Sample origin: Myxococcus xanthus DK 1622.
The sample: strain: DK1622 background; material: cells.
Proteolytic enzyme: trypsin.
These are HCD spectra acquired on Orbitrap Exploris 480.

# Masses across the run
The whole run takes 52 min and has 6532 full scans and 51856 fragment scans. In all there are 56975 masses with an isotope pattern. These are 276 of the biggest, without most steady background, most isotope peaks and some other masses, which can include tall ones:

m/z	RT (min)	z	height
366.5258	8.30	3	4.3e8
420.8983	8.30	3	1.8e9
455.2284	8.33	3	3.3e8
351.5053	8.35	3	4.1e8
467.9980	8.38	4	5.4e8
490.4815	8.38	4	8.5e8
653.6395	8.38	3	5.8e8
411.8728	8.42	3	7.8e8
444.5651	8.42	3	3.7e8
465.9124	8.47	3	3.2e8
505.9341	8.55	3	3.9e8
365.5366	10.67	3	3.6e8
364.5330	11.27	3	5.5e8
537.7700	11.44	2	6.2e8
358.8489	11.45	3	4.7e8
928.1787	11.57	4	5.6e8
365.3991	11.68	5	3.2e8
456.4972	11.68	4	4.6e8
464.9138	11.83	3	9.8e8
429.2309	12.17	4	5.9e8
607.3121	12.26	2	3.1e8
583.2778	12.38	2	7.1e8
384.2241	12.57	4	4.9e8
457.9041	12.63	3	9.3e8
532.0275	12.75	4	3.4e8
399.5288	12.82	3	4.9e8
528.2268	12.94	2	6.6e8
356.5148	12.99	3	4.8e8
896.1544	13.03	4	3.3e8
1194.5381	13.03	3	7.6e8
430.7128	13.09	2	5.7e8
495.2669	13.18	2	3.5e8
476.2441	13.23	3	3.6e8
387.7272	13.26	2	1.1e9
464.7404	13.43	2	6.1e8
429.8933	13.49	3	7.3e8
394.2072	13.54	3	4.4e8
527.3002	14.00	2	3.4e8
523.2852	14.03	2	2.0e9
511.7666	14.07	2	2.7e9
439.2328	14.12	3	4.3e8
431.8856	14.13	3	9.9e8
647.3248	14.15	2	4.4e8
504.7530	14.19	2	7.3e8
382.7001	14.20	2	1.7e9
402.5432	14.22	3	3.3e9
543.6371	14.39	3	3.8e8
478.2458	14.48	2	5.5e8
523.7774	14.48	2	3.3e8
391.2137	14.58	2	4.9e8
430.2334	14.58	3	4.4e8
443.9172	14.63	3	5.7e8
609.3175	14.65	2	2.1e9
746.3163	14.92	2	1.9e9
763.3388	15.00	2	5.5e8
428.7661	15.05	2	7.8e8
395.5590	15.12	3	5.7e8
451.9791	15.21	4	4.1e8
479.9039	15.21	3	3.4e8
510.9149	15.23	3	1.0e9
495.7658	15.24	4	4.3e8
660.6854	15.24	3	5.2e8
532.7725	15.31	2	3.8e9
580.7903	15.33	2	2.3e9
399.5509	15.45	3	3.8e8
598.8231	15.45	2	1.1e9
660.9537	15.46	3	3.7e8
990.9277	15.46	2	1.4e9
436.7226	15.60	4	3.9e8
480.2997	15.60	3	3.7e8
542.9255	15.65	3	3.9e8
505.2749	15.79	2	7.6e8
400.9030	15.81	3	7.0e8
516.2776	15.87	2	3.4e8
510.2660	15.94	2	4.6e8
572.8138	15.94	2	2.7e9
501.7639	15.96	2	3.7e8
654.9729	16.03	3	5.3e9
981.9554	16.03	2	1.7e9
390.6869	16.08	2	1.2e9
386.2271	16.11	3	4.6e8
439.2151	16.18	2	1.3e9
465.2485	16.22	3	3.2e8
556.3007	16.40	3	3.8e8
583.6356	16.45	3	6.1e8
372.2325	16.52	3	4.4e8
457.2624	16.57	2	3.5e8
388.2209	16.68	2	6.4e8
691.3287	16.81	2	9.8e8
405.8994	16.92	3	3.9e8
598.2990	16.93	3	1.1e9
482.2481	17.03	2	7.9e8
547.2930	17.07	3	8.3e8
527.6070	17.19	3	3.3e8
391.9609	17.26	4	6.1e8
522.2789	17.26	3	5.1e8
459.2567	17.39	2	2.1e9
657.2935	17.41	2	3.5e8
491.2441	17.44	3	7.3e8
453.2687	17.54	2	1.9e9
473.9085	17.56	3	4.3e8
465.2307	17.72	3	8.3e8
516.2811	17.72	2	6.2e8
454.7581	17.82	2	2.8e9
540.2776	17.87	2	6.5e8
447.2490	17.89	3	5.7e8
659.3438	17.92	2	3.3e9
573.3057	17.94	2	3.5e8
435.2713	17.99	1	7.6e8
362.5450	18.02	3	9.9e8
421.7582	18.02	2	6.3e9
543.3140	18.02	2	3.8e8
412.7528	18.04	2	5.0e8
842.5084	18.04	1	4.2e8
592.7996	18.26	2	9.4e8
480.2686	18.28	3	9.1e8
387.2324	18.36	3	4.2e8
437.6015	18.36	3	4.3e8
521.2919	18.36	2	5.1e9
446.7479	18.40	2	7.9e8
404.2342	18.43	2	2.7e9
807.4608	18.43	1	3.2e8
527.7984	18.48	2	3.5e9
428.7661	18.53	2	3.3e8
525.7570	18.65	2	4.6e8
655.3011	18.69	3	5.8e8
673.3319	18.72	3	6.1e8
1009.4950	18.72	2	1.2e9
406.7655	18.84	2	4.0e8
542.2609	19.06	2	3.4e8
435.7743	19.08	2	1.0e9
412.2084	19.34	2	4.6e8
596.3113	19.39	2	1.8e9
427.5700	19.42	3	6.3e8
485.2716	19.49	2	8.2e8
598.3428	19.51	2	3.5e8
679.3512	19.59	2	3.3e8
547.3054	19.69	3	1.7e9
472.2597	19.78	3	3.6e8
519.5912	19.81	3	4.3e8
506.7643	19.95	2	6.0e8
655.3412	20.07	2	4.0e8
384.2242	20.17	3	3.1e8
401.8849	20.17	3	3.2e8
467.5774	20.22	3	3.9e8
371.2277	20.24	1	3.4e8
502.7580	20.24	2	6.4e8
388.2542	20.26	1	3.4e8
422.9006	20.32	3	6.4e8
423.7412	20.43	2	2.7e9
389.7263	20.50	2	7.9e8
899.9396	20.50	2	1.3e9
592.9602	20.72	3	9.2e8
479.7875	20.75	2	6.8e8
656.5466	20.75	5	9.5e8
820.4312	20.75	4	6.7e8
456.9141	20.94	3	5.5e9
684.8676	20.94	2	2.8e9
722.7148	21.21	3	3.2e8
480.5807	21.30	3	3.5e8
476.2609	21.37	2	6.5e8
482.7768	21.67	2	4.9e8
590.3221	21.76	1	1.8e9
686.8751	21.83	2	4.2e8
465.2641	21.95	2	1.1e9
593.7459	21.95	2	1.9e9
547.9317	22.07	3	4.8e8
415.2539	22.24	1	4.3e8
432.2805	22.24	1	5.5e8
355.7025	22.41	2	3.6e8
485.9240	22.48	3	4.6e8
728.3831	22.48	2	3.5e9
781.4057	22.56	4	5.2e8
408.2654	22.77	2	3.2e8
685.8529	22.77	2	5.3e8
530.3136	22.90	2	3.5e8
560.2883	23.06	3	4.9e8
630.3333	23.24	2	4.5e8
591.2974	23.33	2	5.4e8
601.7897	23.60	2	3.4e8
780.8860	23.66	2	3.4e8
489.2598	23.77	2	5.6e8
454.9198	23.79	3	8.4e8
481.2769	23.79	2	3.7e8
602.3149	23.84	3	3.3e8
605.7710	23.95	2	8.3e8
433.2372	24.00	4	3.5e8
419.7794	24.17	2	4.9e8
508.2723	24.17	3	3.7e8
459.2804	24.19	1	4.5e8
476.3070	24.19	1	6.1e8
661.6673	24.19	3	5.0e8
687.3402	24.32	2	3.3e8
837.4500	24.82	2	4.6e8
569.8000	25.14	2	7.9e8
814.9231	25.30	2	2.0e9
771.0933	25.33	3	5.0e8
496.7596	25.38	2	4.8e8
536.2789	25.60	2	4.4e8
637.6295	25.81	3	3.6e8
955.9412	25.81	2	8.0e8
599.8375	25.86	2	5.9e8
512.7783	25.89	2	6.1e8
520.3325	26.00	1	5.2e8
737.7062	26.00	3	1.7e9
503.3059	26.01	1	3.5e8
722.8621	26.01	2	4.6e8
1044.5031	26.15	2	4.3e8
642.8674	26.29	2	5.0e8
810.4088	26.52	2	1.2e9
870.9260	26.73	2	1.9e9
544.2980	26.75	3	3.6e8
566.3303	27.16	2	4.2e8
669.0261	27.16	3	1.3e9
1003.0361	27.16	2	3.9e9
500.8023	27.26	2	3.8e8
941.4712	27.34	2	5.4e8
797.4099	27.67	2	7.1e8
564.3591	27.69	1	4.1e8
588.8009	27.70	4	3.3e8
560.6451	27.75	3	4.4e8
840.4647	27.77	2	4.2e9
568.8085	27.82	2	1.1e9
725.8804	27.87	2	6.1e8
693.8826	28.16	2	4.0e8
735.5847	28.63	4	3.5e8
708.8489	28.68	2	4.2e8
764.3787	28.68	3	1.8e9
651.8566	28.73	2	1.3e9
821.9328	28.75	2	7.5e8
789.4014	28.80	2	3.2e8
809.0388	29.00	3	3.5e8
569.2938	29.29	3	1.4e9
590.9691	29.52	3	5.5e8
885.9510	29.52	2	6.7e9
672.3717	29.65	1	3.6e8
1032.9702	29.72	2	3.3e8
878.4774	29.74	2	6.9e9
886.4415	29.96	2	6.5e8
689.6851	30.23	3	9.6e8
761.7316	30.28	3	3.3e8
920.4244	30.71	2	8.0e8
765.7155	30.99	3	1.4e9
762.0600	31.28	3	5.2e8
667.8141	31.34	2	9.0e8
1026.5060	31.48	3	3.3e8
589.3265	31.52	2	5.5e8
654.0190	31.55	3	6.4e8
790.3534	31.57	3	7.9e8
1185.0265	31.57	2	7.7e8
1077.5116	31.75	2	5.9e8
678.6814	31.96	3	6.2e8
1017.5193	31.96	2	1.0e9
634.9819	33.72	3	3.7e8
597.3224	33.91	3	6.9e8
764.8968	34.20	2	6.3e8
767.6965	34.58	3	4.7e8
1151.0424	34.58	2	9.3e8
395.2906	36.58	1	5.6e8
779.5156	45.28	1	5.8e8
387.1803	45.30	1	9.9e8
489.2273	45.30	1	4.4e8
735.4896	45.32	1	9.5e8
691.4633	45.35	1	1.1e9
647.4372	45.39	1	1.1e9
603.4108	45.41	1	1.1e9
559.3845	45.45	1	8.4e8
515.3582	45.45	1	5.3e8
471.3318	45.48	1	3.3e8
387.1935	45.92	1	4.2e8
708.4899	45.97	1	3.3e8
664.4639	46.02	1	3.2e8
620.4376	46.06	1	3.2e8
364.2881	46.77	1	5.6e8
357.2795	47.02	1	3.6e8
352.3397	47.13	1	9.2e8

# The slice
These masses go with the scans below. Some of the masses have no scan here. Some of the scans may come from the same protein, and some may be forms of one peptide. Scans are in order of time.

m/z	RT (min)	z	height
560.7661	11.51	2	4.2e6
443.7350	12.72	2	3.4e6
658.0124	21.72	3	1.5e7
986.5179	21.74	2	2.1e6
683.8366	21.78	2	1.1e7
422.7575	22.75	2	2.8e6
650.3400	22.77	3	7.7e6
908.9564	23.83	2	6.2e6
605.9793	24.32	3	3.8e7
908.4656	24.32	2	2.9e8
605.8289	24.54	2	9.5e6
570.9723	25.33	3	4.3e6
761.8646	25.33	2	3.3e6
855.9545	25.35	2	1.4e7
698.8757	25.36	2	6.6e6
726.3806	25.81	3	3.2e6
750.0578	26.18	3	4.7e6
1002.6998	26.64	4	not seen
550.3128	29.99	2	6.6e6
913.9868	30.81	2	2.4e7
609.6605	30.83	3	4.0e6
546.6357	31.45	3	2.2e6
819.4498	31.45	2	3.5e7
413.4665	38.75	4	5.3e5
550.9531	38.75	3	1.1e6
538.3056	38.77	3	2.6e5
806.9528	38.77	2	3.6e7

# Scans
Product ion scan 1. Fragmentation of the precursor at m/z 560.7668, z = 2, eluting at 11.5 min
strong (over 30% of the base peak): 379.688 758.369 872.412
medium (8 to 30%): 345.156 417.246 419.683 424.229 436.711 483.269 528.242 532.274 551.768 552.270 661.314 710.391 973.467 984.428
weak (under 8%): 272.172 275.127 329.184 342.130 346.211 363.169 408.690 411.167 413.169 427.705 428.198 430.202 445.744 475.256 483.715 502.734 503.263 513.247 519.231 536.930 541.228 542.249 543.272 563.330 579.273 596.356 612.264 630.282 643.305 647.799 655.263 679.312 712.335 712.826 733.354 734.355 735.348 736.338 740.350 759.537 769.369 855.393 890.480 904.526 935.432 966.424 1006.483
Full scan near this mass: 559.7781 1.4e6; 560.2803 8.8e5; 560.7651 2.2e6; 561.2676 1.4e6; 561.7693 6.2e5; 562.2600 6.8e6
Candidate peptides:
1. FTNPEDAQAK 99%
Source protein: NifU family protein (MXAN_6021, Q1CZL7)
Fragment annotation:
ion	m/z
y3	346.211
y4	417.246
y5	532.274
y6	661.314
y7	758.369
y7^2	379.688
y8	872.412
y8^2	436.711
y9	973.467
b3	363.169
y3-NH3	329.184
y6-H2O	643.305
y7-H2O	740.350
y8-NH3	855.393
y8-H2O^2	427.705
y8-NH3^2	428.198
b3-H2O	345.156
precursor-H2O^2	551.768
int(PED)	342.130
int(PEDA)	413.169
int(PEDAQ)	541.228
int(PEDAQA)	612.264
precursor-H2O^2+i	552.270

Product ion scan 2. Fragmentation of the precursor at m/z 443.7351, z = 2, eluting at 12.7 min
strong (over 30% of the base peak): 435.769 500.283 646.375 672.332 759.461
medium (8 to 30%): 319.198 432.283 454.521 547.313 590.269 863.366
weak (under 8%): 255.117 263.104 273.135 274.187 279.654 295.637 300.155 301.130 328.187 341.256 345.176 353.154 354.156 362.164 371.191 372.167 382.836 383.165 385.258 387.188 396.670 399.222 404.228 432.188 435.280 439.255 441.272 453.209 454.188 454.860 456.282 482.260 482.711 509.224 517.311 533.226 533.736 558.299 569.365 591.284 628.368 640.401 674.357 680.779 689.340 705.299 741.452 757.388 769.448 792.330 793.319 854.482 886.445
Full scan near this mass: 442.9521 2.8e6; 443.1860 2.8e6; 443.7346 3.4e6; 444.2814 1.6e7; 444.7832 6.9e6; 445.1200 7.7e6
Candidate peptides:
1. TIGDPEVR 85%
Source protein: Poly(A) polymerase I (pcnB, Q1D9A9)
Fragment annotation:
ion	m/z
y2	274.187
y4	500.283
y6	672.332
b4	387.188
Likely co-fragmented peptide: KIVDIATK (2+, m/z 444.28): y3 319.198, b3 341.256, y4 432.283, b4 456.282, b5 569.365, b6 640.401, y6 646.375, b7 741.452, y7 759.461

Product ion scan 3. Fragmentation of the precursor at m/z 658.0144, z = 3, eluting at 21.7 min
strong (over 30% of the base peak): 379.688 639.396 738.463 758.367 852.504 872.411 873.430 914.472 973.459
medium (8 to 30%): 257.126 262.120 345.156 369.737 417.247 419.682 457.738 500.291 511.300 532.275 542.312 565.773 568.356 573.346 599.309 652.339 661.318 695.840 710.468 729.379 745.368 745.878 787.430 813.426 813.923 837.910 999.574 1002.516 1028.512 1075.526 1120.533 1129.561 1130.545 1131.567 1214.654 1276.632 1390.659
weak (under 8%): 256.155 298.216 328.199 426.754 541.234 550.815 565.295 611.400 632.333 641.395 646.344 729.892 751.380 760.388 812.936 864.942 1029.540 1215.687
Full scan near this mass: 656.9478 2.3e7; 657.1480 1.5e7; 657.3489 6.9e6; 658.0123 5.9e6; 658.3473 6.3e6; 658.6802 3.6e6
Relative to scan 1, this peptide measures about 851.50 Da heavier. Shared peaks include that scan's y4, y5, y6, y7, y7^2, y8 and y9. Moved by the same mass: that scan's b3 to 1214.654 (b12 here).
Candidate peptides:
1. RLLAGGAVNFTNPEDAQAK 99%
Source protein: NifU family protein (MXAN_6021, Q1CZL7)
Fragment annotation:
ion	m/z
y4	417.247
y5	532.275
y6	661.318
y7	758.367
y7^2	379.688
y8	872.411
y9	973.459
y10	1120.533
b6	568.356
b7	639.396
b8	738.463
b8^2	369.737
b9	852.504
b9^2	426.754
b10	999.574
b10^2	500.291
b11^2	550.815
b12	1214.654
b16^2	813.923
y3-H2O	328.199
a7	611.400
a8	710.468
precursor-NH3^3	652.339
int(AGGA)	257.126
int(NF)	262.120
int(LLA)	298.216

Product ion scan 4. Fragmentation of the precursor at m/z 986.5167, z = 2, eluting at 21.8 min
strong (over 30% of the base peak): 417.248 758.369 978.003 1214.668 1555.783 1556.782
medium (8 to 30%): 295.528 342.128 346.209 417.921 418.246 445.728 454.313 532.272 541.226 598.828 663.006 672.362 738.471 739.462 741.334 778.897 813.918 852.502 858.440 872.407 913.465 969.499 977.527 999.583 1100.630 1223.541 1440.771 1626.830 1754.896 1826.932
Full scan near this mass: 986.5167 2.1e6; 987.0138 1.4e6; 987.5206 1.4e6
The same neutral mass as scan 3, at another charge and at about the same time. The peaks in common include that scan's b9, b10, b12, b16^2, y4, y5, y7 and y8.
Candidate peptides:
1. RLLAGGAVNFTNPEDAQAK 99%
Source protein: NifU family protein (MXAN_6021, Q1CZL7)
Fragment annotation:
ion	m/z
y3	346.209
y4	417.248
y5	532.272
y7	758.369
y8	872.407
b4	454.313
b8	738.471
b9	852.502
b10	999.583
b11	1100.630
b12	1214.668
b14	1440.771
b15	1555.783
b16	1626.830
b16^2	813.918
b17	1754.896
b18^2	913.465
y7-NH3	741.334
b9-NH3^2	418.246
b12-H2O^2	598.828
precursor-H2O^2	977.527
precursor-NH3^2	978.003
int(PED)	342.128
int(PEDAQ)	541.226
b15+i	1556.782

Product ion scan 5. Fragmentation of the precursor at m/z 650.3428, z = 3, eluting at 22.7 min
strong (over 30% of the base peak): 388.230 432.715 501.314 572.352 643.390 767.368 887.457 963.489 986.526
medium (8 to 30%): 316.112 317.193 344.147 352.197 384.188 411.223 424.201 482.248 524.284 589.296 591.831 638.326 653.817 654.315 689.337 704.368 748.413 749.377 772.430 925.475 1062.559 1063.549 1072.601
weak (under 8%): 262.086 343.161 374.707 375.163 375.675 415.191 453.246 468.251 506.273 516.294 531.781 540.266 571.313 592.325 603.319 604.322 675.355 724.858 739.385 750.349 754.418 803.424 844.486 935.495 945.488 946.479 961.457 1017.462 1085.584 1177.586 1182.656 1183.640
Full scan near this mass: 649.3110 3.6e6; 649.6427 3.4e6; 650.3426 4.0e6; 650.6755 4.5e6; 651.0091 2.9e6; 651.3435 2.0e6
Candidate peptides:
1. THLTANEPVVDEAALAAAR 99%
Source protein: NifU family protein (MXAN_6021, Q1CZL7)
Fragment annotation:
ion	m/z
y3	317.193
y4	388.230
y5	501.314
y6	572.352
y7	643.390
y8	772.430
y9	887.457
y10	986.526
y12	1182.656
y12^2	591.831
b3	352.197
b4	453.246
b5	524.284
b6	638.326
b7	767.368
b7^2	384.188
b8^2	432.715
b9	963.489
b9^2	482.248
b10	1062.559
b10^2	531.781
b11	1177.586
b11^2	589.296
b12^2	653.817
b13^2	689.337
b14^2	724.858
y8-H2O	754.418
y14-H2O^2	704.368
b5-H2O	506.273
b7-NH3^2	375.675
b8-NH3^2	424.201
b9-H2O	945.488
a9	935.495
int(DEA)	316.112
int(VDE)	344.147
int(PVVD)	411.223
int(PVVDE)	540.266
b12^2+i	654.315

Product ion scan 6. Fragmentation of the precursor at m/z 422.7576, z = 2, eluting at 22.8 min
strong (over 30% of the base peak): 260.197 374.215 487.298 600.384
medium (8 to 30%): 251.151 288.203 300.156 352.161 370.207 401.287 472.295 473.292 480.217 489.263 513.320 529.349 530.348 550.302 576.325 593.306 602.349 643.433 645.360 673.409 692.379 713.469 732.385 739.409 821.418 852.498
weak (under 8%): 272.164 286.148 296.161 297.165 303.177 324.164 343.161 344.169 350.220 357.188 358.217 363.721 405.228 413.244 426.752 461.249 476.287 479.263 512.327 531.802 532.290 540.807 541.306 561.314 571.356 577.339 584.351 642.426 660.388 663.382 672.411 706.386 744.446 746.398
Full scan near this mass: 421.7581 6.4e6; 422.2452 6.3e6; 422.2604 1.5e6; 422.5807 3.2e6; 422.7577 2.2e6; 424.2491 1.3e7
Candidate peptides:
1. MLLLAQR 99%
Source protein: Poly(A) polymerase I (pcnB, Q1D9A9)
Fragment annotation:
ion	m/z
y2	303.177
y3	374.215
y4	487.298
y5	600.384
y6	713.469
b3	358.217
y2-NH3	286.148
y3-NH3	357.188
Likely co-fragmented peptide: IAEVLHINDLK (3+, m/z 422.24): y2 260.197, y5 602.349, b6 663.382, y6 739.409, y7 852.498

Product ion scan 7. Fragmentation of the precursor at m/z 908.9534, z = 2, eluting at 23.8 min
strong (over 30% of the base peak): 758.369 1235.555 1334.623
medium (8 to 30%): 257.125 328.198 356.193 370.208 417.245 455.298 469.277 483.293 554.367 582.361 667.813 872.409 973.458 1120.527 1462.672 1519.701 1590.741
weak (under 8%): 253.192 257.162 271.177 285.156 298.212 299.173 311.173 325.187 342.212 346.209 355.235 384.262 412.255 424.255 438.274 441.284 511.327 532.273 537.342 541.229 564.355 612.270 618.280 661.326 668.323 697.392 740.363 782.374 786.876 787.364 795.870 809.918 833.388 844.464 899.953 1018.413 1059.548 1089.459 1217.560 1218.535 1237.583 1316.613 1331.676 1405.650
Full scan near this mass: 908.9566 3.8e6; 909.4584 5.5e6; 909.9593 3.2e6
Compared with scan 4, the neutral mass is about 155.13 Da lighter. Shared peaks include that scan's y3, y4, y5, y7 and y8. Moved by the same mass: that scan's b9 to 697.392 (b8 here), b10 to 844.464 (b9 here), b12 to 1059.548 (b11 here).
Candidate peptides:
1. LLAGGAVN(deam)FTNPEDAQAK 99%
Source protein: NifU family protein (MXAN_6021, Q1CZL7)
Fragment annotation:
ion	m/z
y3	346.209
y4	417.245
y5	532.273
y7	758.369
y8	872.409
y9	973.458
y10	1120.527
y11	1235.555
y11^2	618.280
y12	1334.623
y12^2	667.813
y13	1405.650
y14	1462.672
y15	1519.701
y16	1590.741
y16^2	795.870
b3	298.212
b4	355.235
b5	412.255
b6	483.293
b7	582.361
b8	697.392
b9	844.464
b11	1059.548
y3-H2O	328.198
y7-H2O	740.363
y11-NH3	1218.535
y12-H2O	1316.613
y16-NH3^2	787.364
b7-H2O	564.355
a5	384.262
a6	455.298
a7	554.367
precursor-H2O^2	899.953
int(AGGA)	257.125
int(GGAV)	285.156
int(LAGG)	299.173
int(PEDAQ)	541.229

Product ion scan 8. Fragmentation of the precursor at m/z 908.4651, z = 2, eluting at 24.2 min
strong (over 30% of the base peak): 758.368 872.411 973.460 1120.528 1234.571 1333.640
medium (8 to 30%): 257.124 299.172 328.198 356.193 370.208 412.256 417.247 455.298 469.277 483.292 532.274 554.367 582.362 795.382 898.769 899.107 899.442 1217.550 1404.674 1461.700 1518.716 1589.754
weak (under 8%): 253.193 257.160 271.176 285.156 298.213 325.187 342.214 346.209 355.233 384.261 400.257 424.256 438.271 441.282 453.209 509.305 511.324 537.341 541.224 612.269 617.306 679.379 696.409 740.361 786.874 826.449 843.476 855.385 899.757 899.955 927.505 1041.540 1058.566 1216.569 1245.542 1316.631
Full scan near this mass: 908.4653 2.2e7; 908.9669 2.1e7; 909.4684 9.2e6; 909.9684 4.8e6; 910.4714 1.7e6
Compared with scan 7, the neutral mass is about 0.98 Da lighter. Recurring here: that scan's b7, y3, y4, y5, y7, y8, y9 and y10. Shifted by that mass: scan 7's b8 to 696.409, b9 to 843.476, b11 to 1058.566, y11 to 1234.571, y12 to 1333.640.
Candidate peptides:
1. LLAGGAVNFTNPEDAQAK 99%
Source protein: NifU family protein (MXAN_6021, Q1CZL7)
Fragment annotation:
ion	m/z
y3	346.209
y4	417.247
y5	532.274
y7	758.368
y8	872.411
y9	973.460
y10	1120.528
y11	1234.571
y12	1333.640
y13	1404.674
y14	1461.700
y15	1518.716
y16	1589.754
y16^2	795.382
b3	298.213
b4	355.233
b5	412.256
b6	483.292
b7	582.362
b8	696.409
b9	843.476
b11	1058.566
y3-H2O	328.198
y7-H2O	740.361
y8-NH3	855.385
y11-H2O	1216.569
y11-NH3	1217.550
y16-NH3^2	786.874
b8-NH3	679.379
b9-NH3	826.449
b11-NH3	1041.540
a5	384.261
a6	455.298
a7	554.367
precursor-NH3^2	899.955
int(AGGA)	257.124
int(AVN)	285.156
int(LAGG)	299.172
int(PEDAQ)	541.224

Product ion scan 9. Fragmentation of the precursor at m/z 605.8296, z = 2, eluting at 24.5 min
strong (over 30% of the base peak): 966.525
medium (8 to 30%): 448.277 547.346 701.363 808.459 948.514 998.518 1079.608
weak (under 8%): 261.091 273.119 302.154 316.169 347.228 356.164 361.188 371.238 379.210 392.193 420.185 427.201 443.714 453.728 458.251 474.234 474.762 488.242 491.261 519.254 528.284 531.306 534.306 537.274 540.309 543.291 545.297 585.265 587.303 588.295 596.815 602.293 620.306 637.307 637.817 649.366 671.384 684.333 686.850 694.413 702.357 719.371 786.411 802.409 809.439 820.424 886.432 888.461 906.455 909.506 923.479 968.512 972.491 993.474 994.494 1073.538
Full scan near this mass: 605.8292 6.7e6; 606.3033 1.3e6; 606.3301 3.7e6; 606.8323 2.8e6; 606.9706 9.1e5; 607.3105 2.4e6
Candidate peptides:
1. MIGTNFVTVTK 99%
Source protein: NifU family protein (MXAN_6021, Q1CZL7)
Fragment annotation:
ion	m/z
y3	347.228
y4	448.277
y5	547.346
y6	694.413
y7	808.459
y8	909.506
y9	966.525
y10	1079.608
y10^2	540.309
b3	302.154
y9-H2O	948.514
y9-H2O^2	474.762
y10-H2O^2	531.306
int(GTN)	273.119
int(NFV)	361.188
int(GTNF)	420.185

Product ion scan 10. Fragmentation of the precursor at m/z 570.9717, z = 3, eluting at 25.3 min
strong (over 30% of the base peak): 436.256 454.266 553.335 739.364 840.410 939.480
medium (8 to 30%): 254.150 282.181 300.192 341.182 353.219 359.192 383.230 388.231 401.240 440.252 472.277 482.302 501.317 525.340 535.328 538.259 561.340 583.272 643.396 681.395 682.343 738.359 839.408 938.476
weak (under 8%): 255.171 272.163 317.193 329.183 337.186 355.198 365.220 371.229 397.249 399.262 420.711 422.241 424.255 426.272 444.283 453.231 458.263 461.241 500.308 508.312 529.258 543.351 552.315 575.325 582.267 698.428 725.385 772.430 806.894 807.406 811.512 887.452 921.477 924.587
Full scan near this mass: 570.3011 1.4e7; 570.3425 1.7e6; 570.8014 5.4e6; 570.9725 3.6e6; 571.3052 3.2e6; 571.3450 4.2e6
Compared with scan 5, the neutral mass is about 238.11 Da lighter. Recurring here: that scan's y3, y4, y5, y7, y8 and y9. Shifted by that mass: that scan's b7 to 529.258 (b5 here), b9 to 725.385 (b7 here), b11 to 939.480 (b9 here).
Candidate peptides:
1. LTANEPVVDEAALAAAR 99%
Source protein: NifU family protein (MXAN_6021, Q1CZL7)
Fragment annotation:
ion	m/z
y3	317.193
y4	388.231
y5	501.317
y7	643.396
y8	772.430
y9	887.452
b5	529.258
b7	725.385
b9	939.480
b9-H2O	921.477

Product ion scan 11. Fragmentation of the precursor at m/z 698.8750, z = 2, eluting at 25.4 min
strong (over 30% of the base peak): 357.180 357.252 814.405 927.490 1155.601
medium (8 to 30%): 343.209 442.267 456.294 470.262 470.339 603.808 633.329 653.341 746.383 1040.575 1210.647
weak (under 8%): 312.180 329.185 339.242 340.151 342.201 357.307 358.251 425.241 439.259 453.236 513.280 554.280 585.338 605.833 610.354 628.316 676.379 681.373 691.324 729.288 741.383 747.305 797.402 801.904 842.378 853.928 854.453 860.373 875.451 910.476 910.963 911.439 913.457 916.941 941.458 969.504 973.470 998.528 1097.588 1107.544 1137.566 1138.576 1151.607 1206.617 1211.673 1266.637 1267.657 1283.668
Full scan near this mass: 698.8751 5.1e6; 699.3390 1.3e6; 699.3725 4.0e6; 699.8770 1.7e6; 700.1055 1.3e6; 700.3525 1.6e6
Candidate peptides:
1. IQDILDNEIRPA 99%
Source protein: NifU family protein (MXAN_6021, Q1CZL7)
Fragment annotation:
ion	m/z
y3	343.209
y4	456.294
y5	585.338
y7	814.405
y8	927.490
y9	1040.575
y10	1155.601
y11	1283.668
b3	357.180
b4	470.262
b8	941.458
b10	1210.647
b10^2	605.833
y6-H2O	681.373
y10-NH3	1138.576
y11-NH3	1266.637
y11-H2O^2	633.329
b3-NH3	340.151
b4-NH3	453.236
a3	329.185
a4	442.267
int(DIL)	342.201
int(NEIR)	513.280

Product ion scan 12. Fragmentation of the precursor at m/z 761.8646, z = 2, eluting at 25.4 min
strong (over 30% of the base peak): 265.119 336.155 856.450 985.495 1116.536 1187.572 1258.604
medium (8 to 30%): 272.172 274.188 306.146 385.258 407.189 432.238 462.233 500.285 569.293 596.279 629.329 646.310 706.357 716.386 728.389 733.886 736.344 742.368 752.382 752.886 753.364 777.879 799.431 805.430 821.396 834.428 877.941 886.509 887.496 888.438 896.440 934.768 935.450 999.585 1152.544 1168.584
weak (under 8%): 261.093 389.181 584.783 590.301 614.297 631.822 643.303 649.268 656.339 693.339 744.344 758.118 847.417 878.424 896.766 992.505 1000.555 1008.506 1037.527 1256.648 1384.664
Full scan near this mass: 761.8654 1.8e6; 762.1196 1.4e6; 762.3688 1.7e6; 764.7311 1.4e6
Candidate peptides:
1. TYAAMEGAVEDLPR 99%
Source protein: Poly(A) polymerase I (pcnB, Q1D9A9)
Fragment annotation:
ion	m/z
y2	272.172
y3	385.258
y4	500.285
y5	629.329
y6	728.389
y7	799.431
y8	856.450
y9	985.495
y10	1116.536
y11	1187.572
y12	1258.604
b2	265.119
b3	336.155
b4	407.189
b4-H2O	389.181
b6-H2O	649.268
int(ME)	261.093
int(YAA)	306.146

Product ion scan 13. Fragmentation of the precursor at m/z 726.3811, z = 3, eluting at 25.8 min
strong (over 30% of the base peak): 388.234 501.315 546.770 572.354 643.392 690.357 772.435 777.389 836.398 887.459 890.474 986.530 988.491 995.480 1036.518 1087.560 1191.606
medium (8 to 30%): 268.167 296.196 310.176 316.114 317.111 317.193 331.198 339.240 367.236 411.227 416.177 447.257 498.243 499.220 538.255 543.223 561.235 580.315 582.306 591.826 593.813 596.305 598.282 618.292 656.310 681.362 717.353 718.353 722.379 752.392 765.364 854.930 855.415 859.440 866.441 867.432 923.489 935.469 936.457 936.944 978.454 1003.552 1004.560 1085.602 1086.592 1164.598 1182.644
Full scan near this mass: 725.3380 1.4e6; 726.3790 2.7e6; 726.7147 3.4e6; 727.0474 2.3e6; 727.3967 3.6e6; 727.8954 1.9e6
Against scan 5, the neutral mass is about 228.11 Da heavier. Recurring here: that scan's y5, y6, y7, y8, y9, y10, y12 and y12^2. Moved by the same mass: scan 5's b3 to 580.315 (b5 here), b4 to 681.362 (b6 here), b5 to 752.392 (b7 here), b6 to 866.441 (b8 here), b7 to 995.480 (b9 here).
Candidate peptides:
1. LDTHLTANEPVVDEAALAAAR 99%
Source protein: NifU family protein (MXAN_6021, Q1CZL7)
Fragment annotation:
ion	m/z
y3	317.193
y4	388.234
y5	501.315
y6	572.354
y7	643.392
y8	772.435
y9	887.459
y10	986.530
y11	1085.602
y12	1182.644
y12^2	591.826
b5	580.315
b6	681.362
b7	752.392
b8	866.441
b9	995.480
b9^2	498.243
b10^2	546.770
b11	1191.606
b11^2	596.305
b9-NH3	978.454
b10-NH3^2	538.255
int(PVV)	296.196
int(DEA)	316.114
int(PVVD)	411.227
int(TANE)	416.177

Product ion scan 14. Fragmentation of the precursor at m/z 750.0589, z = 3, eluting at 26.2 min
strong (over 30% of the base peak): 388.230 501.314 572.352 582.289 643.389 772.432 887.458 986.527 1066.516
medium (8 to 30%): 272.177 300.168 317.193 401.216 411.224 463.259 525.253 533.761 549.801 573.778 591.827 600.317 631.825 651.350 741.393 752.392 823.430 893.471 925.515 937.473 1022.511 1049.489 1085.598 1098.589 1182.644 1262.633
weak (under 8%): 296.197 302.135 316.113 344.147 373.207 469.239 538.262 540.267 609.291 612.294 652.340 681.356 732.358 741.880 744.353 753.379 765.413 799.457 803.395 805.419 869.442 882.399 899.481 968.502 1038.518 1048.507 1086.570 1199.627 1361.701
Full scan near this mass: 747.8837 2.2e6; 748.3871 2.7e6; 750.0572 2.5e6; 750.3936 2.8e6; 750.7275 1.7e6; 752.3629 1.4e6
Relative to scan 13, this peptide measures about 71.03 Da heavier. Shared peaks include scan 13's y6, y7, y8, y9, y10, y11, y12 and y12^2. Moved by the same mass: that scan's b5 to 651.350 (b6 here), b6 to 752.392 (b7 here), b7 to 823.430 (b8 here), b8 to 937.473 (b9 here), b9 to 1066.516 (b10 here).
Candidate peptides:
1. ALDTHLTANEPVVDEAALAAAR 99%
Source protein: NifU family protein (MXAN_6021, Q1CZL7)
Fragment annotation:
ion	m/z
y3	317.193
y4	388.230
y5	501.314
y6	572.352
y7	643.389
y8	772.432
y9	887.458
y10	986.527
y11	1085.598
y12	1182.644
y12^2	591.827
b5	538.262
b6	651.350
b7	752.392
b8	823.430
b9	937.473
b9^2	469.239
b10	1066.516
b10^2	533.761
b11^2	582.289
b12	1262.633
b12^2	631.825
b13	1361.701
b13^2	681.356
b15^2	803.395
y3-NH3	300.168
y9-H2O	869.442
b8-H2O	805.419
b10-H2O	1048.507
b10-NH3	1049.489
b10-NH3^2	525.253
b11-NH3^2	573.778
a10	1038.518
int(PVV)	296.197
int(DEA)	316.113
int(VDE)	344.147
int(PVVD)	411.224
int(PVVDE)	540.267

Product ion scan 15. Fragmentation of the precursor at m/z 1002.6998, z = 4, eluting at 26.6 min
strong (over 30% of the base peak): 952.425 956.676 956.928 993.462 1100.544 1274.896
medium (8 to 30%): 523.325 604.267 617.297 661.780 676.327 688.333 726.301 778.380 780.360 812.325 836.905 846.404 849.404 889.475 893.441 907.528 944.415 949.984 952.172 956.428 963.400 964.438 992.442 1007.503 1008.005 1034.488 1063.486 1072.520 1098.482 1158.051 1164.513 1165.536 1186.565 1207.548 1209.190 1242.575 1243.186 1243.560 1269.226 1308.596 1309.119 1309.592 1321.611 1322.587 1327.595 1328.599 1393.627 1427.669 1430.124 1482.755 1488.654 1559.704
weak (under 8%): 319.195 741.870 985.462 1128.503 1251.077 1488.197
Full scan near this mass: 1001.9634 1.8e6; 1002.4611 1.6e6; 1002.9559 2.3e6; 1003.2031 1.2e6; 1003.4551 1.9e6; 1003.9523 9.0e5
Candidate peptides:
1. ANPTELEHAAN(deam)GGEDEGDGEDLLITHDNVFGTAQQDAR 85%
2. AN(deam)PTELEHAANGGEDEGDGEDLLITHDNVFGTAQQDAR 10%
Localization is not certain.
Source protein: Poly(A) polymerase I (pcnB, Q1D9A9)
Fragment annotation (best match):
ion	m/z
y5	617.297
y6	688.333
y8	846.404
y9	993.462
y12	1321.611
y14	1559.704
y14^2	780.360
y15^2	836.905
y16^2	893.441
y17^2	949.984
y18^2	1007.503
y20^2	1100.544
y21^2	1158.051
y22^2	1186.565
y23^2	1251.077
y24^2	1308.596
y27^2	1430.124
y35^3	1242.575
y36^3	1274.896
y36^4	956.428
b10	1034.488
y36^4+i	956.676
y36^4+2i	956.928
y18^2+i	1008.005

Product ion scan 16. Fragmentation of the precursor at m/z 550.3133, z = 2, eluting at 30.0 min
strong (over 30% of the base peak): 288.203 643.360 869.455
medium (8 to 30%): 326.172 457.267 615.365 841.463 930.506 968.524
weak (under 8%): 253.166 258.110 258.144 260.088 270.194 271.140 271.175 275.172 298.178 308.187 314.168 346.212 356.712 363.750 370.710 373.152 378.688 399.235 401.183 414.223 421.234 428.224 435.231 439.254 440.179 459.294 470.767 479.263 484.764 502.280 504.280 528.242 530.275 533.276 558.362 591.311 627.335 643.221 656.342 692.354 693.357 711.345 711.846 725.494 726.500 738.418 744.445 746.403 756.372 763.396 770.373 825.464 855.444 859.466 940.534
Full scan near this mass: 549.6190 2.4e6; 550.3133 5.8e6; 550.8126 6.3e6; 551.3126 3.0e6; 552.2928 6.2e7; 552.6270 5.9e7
Candidate peptides:
1. LREMIPEVL 99%
Source protein: NifU family protein (MXAN_6021, Q1CZL7)
Fragment annotation:
ion	m/z
y4	457.267
b2	270.194
b3	399.235
b4	530.275
b5	643.360
b6^2	370.710
b7	869.455
b7^2	435.231
b8	968.524
b8^2	484.764
y4-H2O	439.254
b2-NH3	253.166
a4	502.280
a5	615.365
a7	841.463
a8	940.534
int(PEV)	326.172

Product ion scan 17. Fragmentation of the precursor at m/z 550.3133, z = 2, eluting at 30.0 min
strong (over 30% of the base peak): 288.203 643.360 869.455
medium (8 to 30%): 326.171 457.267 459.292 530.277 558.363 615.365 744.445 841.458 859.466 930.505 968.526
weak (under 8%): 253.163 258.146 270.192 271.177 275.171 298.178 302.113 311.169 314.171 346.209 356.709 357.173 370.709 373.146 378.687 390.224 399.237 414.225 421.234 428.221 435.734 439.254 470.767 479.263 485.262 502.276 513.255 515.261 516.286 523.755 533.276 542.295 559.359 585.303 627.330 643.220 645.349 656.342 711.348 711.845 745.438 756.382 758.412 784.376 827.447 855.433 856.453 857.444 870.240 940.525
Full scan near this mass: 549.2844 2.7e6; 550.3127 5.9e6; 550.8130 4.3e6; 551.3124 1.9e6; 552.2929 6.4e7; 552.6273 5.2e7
The same precursor as scan 16 and at about the same time. Recurring here: that scan's b2, b3, b4, b5, b6^2, b7, b8 and y4.
Candidate peptides:
1. LREMIPEVL 99%
Source protein: NifU family protein (MXAN_6021, Q1CZL7)
Fragment annotation:
ion	m/z
y4	457.267
b2	270.192
b3	399.237
b4	530.277
b5	643.360
b6^2	370.709
b7	869.455
b8	968.526
y4-H2O	439.254
y8-NH3^2	485.262
b2-NH3	253.163
b4-NH3	513.255
a5	615.365
a7	841.458
a8	940.525
int(PEV)	326.171

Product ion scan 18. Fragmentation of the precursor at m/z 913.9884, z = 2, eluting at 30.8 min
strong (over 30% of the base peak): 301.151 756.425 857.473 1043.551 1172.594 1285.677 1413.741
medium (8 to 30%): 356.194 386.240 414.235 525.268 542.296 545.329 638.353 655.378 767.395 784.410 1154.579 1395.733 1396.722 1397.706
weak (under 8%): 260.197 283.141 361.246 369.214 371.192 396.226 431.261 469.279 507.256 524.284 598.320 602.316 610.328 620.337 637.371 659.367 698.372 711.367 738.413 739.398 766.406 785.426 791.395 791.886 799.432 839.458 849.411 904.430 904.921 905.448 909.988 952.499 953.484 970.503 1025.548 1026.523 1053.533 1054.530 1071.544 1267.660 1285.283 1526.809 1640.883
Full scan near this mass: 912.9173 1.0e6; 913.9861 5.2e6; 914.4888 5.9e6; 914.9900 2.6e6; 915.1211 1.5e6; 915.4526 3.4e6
Candidate peptides:
1. SVNIQLEWTPNPSTLK 99%
Source protein: NifU family protein (MXAN_6021, Q1CZL7)
Fragment annotation:
ion	m/z
y2	260.197
y3	361.246
y5	545.329
y6	659.367
y7	756.425
y8	857.473
y9	1043.551
y10	1172.594
y11	1285.677
y12	1413.741
y13	1526.809
b3	301.151
b4	414.235
b5	542.296
b6	655.378
b8	970.503
b9	1071.544
y7-H2O	738.413
y7-NH3	739.398
y8-H2O	839.458
y9-H2O	1025.548
y9-NH3	1026.523
y10-H2O	1154.579
y11-H2O	1267.660
y12-H2O	1395.733
y12-NH3	1396.722
y12-H2O^2	698.372
b3-H2O	283.141
b4-H2O	396.226
b5-H2O	524.284
b5-NH3	525.268
b6-H2O	637.371
b6-NH3	638.353
b7-H2O	766.406
b7-NH3	767.395
b9-H2O	1053.533
b9-NH3	1054.530
a4	386.240
int(NIQ)	356.194
int(QLE)	371.192
int(NIQL)	469.279

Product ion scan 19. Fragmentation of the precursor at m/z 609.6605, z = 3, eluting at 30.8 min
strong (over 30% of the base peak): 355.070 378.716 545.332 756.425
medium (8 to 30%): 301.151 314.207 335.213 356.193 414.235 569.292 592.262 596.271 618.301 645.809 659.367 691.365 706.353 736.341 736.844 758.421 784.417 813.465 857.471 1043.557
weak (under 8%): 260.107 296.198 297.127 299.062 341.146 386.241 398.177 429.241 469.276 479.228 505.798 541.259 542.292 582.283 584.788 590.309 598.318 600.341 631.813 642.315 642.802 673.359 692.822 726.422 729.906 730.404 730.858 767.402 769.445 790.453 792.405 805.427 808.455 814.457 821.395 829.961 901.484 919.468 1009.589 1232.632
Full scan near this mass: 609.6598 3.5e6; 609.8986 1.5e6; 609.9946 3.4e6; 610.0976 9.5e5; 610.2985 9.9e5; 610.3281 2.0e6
The same neutral mass as scan 18, at another charge and at about the same time. The peaks in common include scan 18's b3, b4, b5, y5, y6, y7, y8 and y9.
Candidate peptides:
1. SVNIQLEWTPNPSTLK 99%
Source protein: NifU family protein (MXAN_6021, Q1CZL7)
Fragment annotation:
ion	m/z
y5	545.332
y6	659.367
y7	756.425
y7^2	378.716
y8	857.471
y8^2	429.241
y9	1043.557
b3	301.151
b4	414.235
b5	542.292
b7	784.417
b7-NH3	767.402
a4	386.241
int(NIQ)	356.193
int(NIQL)	469.276

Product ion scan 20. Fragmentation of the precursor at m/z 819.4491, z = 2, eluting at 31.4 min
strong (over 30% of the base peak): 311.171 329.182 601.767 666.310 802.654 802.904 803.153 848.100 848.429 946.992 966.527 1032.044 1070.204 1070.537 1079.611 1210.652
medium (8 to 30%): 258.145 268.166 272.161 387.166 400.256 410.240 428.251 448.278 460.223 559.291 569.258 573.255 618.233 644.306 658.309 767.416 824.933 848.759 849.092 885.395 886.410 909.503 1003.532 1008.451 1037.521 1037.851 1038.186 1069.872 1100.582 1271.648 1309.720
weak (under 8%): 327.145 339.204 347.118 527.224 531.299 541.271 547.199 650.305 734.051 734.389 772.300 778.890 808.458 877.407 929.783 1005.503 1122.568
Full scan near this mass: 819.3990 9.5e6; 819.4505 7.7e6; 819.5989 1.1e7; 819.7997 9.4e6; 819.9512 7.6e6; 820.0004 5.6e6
Compared with scan 9, the neutral mass is about 427.24 Da heavier. Recurring here: that scan's y4, y7, y8, y9 and y10.
Candidate peptides:
1. GVTAVMIGTNFVTVTK 99%
Source protein: NifU family protein (MXAN_6021, Q1CZL7)
Fragment annotation:
ion	m/z
y4	448.278
y7	808.458
y8	909.503
y9	966.527
y10	1079.611
y11	1210.652
y12	1309.720
b3	258.145
b4	329.182
b5	428.251
b6	559.291
y10-H2O^2	531.299
b4-H2O	311.171
b5-H2O	410.240
a5	400.256
int(VTA)	272.161
Likely co-fragmented peptide: AEWC(cam)APGIPPNLEDPNMHGLPFDAALRPHQSEQLQR (5+, m/z 819.20): b3 387.166, b4 547.199, b5 618.233, b8 885.395, y9 1122.568

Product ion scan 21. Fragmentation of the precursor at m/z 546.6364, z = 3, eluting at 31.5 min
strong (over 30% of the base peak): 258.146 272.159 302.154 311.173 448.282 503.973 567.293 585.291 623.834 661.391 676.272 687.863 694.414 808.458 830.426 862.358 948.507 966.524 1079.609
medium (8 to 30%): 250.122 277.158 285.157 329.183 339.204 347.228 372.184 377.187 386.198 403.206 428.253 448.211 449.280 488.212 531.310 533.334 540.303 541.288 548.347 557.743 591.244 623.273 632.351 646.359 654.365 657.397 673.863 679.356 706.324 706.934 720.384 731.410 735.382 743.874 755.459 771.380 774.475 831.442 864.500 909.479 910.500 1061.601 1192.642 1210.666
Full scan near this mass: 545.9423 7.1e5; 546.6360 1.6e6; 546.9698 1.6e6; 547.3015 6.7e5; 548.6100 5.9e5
Same neutral mass as scan 20, at another charge and at about the same time. The peaks in common include scan 20's b3, b4, b5, y4, y7, y9, y10 and y11.
Candidate peptides:
1. GVTAVMIGTNFVTVTK 99%
Source protein: NifU family protein (MXAN_6021, Q1CZL7)
Fragment annotation:
ion	m/z
y3	347.228
y4	448.282
y6	694.414
y7	808.458
y9	966.524
y10	1079.609
y10^2	540.303
y11	1210.666
b3	258.146
b4	329.183
b5	428.253
y6-NH3^2	339.204
y9-H2O	948.507
y10-H2O	1061.601
y10-H2O^2	531.310
y11-H2O	1192.642
y12-H2O^2	646.359
b4-H2O	311.173
b6-H2O	541.288
b7-H2O	654.365
int(VTA)	272.159
int(AVM)	302.154
Likely co-fragmented peptide: RDESMGWLQSIVSK (3+, m/z 545.94): b4 488.212, y5 533.334, y6 661.391, b6 676.272, y7 774.475, b7 862.358

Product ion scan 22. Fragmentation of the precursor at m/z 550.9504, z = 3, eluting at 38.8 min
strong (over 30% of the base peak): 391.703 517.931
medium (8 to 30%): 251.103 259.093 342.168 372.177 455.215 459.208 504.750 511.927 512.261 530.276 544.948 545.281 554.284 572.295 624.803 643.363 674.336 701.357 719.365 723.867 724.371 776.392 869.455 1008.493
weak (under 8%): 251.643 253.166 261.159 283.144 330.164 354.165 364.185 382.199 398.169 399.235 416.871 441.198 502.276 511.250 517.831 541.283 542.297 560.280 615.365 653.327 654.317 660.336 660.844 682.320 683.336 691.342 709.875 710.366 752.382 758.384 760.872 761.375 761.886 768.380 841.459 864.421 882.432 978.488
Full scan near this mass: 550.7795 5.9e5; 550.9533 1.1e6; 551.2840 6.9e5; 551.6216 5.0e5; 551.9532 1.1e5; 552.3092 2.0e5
Against scan 16, the neutral mass is about 551.22 Da heavier. Shared peaks include scan 16's b3, b4, b5 and b7. Moved by the same mass: scan 16's y4 to 1008.493 (y9 here).
Candidate peptides:
1. LREMIPEVLEVVSV + a calcium ion in place of two protons (+37.947 Da) (site open) 90%
Source protein: NifU family protein (MXAN_6021, Q1CZL7)
Fragment annotation:
ion	m/z
y9	1008.493
b3	399.235
b4	530.276
b5	643.363
b7	869.455
b10^2	624.803
b11^2	674.336
b12^2	723.867
y13-NH3^2	760.872
b2-NH3	253.166
b4-H2O	512.261
b13-H2O^2	758.384
a5	615.365
a7	841.459
precursor-H2O^3	544.948
precursor-NH3^3	545.281
b12^2+i	724.371
y13-NH3^2+i	761.375

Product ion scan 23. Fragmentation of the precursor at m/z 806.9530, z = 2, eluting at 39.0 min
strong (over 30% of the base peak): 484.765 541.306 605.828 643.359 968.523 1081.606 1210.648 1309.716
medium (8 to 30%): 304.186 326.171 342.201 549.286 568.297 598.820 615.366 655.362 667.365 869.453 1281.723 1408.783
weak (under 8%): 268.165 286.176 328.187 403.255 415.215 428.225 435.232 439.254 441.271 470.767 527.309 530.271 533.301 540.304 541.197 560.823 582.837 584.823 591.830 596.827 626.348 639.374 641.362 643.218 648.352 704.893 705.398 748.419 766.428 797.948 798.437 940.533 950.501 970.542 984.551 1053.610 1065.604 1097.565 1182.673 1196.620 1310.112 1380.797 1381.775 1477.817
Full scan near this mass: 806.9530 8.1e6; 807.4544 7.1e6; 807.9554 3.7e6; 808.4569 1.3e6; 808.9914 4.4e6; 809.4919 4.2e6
Relative to scan 22, the neutral mass is about 37.94 Da lighter. Shared peaks include scan 22's b4, b5 and b7. Shifted by that mass, divided by the ion's charge: scan 22's b10^2 to 605.828, b11^2 to 655.362, b12^2 to 704.893, y9 to 970.542.
Candidate peptides:
1. LREMIPEVLEVVSV 99%
Source protein: NifU family protein (MXAN_6021, Q1CZL7)
Fragment annotation:
ion	m/z
y3	304.186
y4	403.255
y9	970.542
b4	530.271
b5	643.359
b7	869.453
b7^2	435.232
b8	968.523
b8^2	484.765
b9	1081.606
b9^2	541.306
b10	1210.648
b10^2	605.828
b11	1309.716
b11^2	655.362
b12	1408.783
b12^2	704.893
b13^2	748.419
y3-H2O	286.176
b10-H2O^2	596.827
b13-H2O	1477.817
a5	615.366
a8	940.533
a9	1053.610
a11	1281.723
a12	1380.797
precursor-H2O^2	797.948
precursor-NH3^2	798.437
int(PEV)	326.171
int(EVV)	328.187
int(EVL)	342.201
int(EVVS)	415.215
int(IPEV)	439.254
int(VLEV)	441.271
int(PEVLE)	568.297
int(PEVLEV)	667.365
b12^2+i	705.398

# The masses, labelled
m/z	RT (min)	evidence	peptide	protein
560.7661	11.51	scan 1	FTNPEDAQAK	NifU family protein (Q1CZL7)
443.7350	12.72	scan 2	TIGDPEVR	pcnB
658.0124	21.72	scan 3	RLLAGGAVNFTNPEDAQAK	NifU family protein (Q1CZL7)
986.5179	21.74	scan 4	RLLAGGAVNFTNPEDAQAK	NifU family protein (Q1CZL7)
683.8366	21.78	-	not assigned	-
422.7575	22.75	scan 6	MLLLAQR	pcnB
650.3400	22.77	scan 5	THLTANEPVVDEAALAAAR	NifU family protein (Q1CZL7)
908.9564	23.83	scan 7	LLAGGAVN(deam)FTNPEDAQAK	NifU family protein (Q1CZL7)
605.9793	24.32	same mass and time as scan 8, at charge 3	LLAGGAVNFTNPEDAQAK	NifU family protein (Q1CZL7)
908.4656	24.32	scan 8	LLAGGAVNFTNPEDAQAK	NifU family protein (Q1CZL7)
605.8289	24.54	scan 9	MIGTNFVTVTK	NifU family protein (Q1CZL7)
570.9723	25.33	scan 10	LTANEPVVDEAALAAAR	NifU family protein (Q1CZL7)
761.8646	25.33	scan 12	TYAAMEGAVEDLPR	pcnB
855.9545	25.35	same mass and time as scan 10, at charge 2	LTANEPVVDEAALAAAR	NifU family protein (Q1CZL7)
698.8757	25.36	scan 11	IQDILDNEIRPA	NifU family protein (Q1CZL7)
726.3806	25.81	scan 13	LDTHLTANEPVVDEAALAAAR	NifU family protein (Q1CZL7)
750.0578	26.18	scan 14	ALDTHLTANEPVVDEAALAAAR	NifU family protein (Q1CZL7)
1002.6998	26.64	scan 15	ANPTELEHAAN(deam)GGEDEGDGEDLLITHDNVFGTAQQDAR (site uncertain)	pcnB
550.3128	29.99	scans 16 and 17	LREMIPEVL	NifU family protein (Q1CZL7)
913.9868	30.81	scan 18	SVNIQLEWTPNPSTLK	NifU family protein (Q1CZL7)
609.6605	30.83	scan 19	SVNIQLEWTPNPSTLK	NifU family protein (Q1CZL7)
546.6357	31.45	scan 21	GVTAVMIGTNFVTVTK	NifU family protein (Q1CZL7)
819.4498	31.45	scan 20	GVTAVMIGTNFVTVTK	NifU family protein (Q1CZL7)
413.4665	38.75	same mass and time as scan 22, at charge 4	LREMIPEVLEVVSV + a calcium ion in place of two protons (+37.947 Da) (site open)	NifU family protein (Q1CZL7)
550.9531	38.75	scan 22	LREMIPEVLEVVSV and a calcium ion in place of two protons (+37.947 Da), position not fixed by the fragments	NifU family protein (Q1CZL7)
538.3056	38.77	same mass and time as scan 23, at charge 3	LREMIPEVLEVVSV	NifU family protein (Q1CZL7)
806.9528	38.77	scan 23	LREMIPEVLEVVSV	NifU family protein (Q1CZL7)

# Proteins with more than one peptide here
- Scans 1, 3, 4, 5, 7, 8, 9, 10, 11, 13, 14, 16, 17, 18, 19, 20, 21, 22 and 23: 13 peptides of NifU family protein (MXAN_6021, Q1CZL7). These scans cover residues 2-17, 23-41, 53-68, 84-105, 120-131 and 175-188 of its 188 residues.
- Scans 2, 6, 12 and 15: 4 peptides of Poly(A) polymerase I (pcnB, Q1D9A9). These scans cover residues 200-237, 272-279, 305-318 and 445-451 of its 548 residues.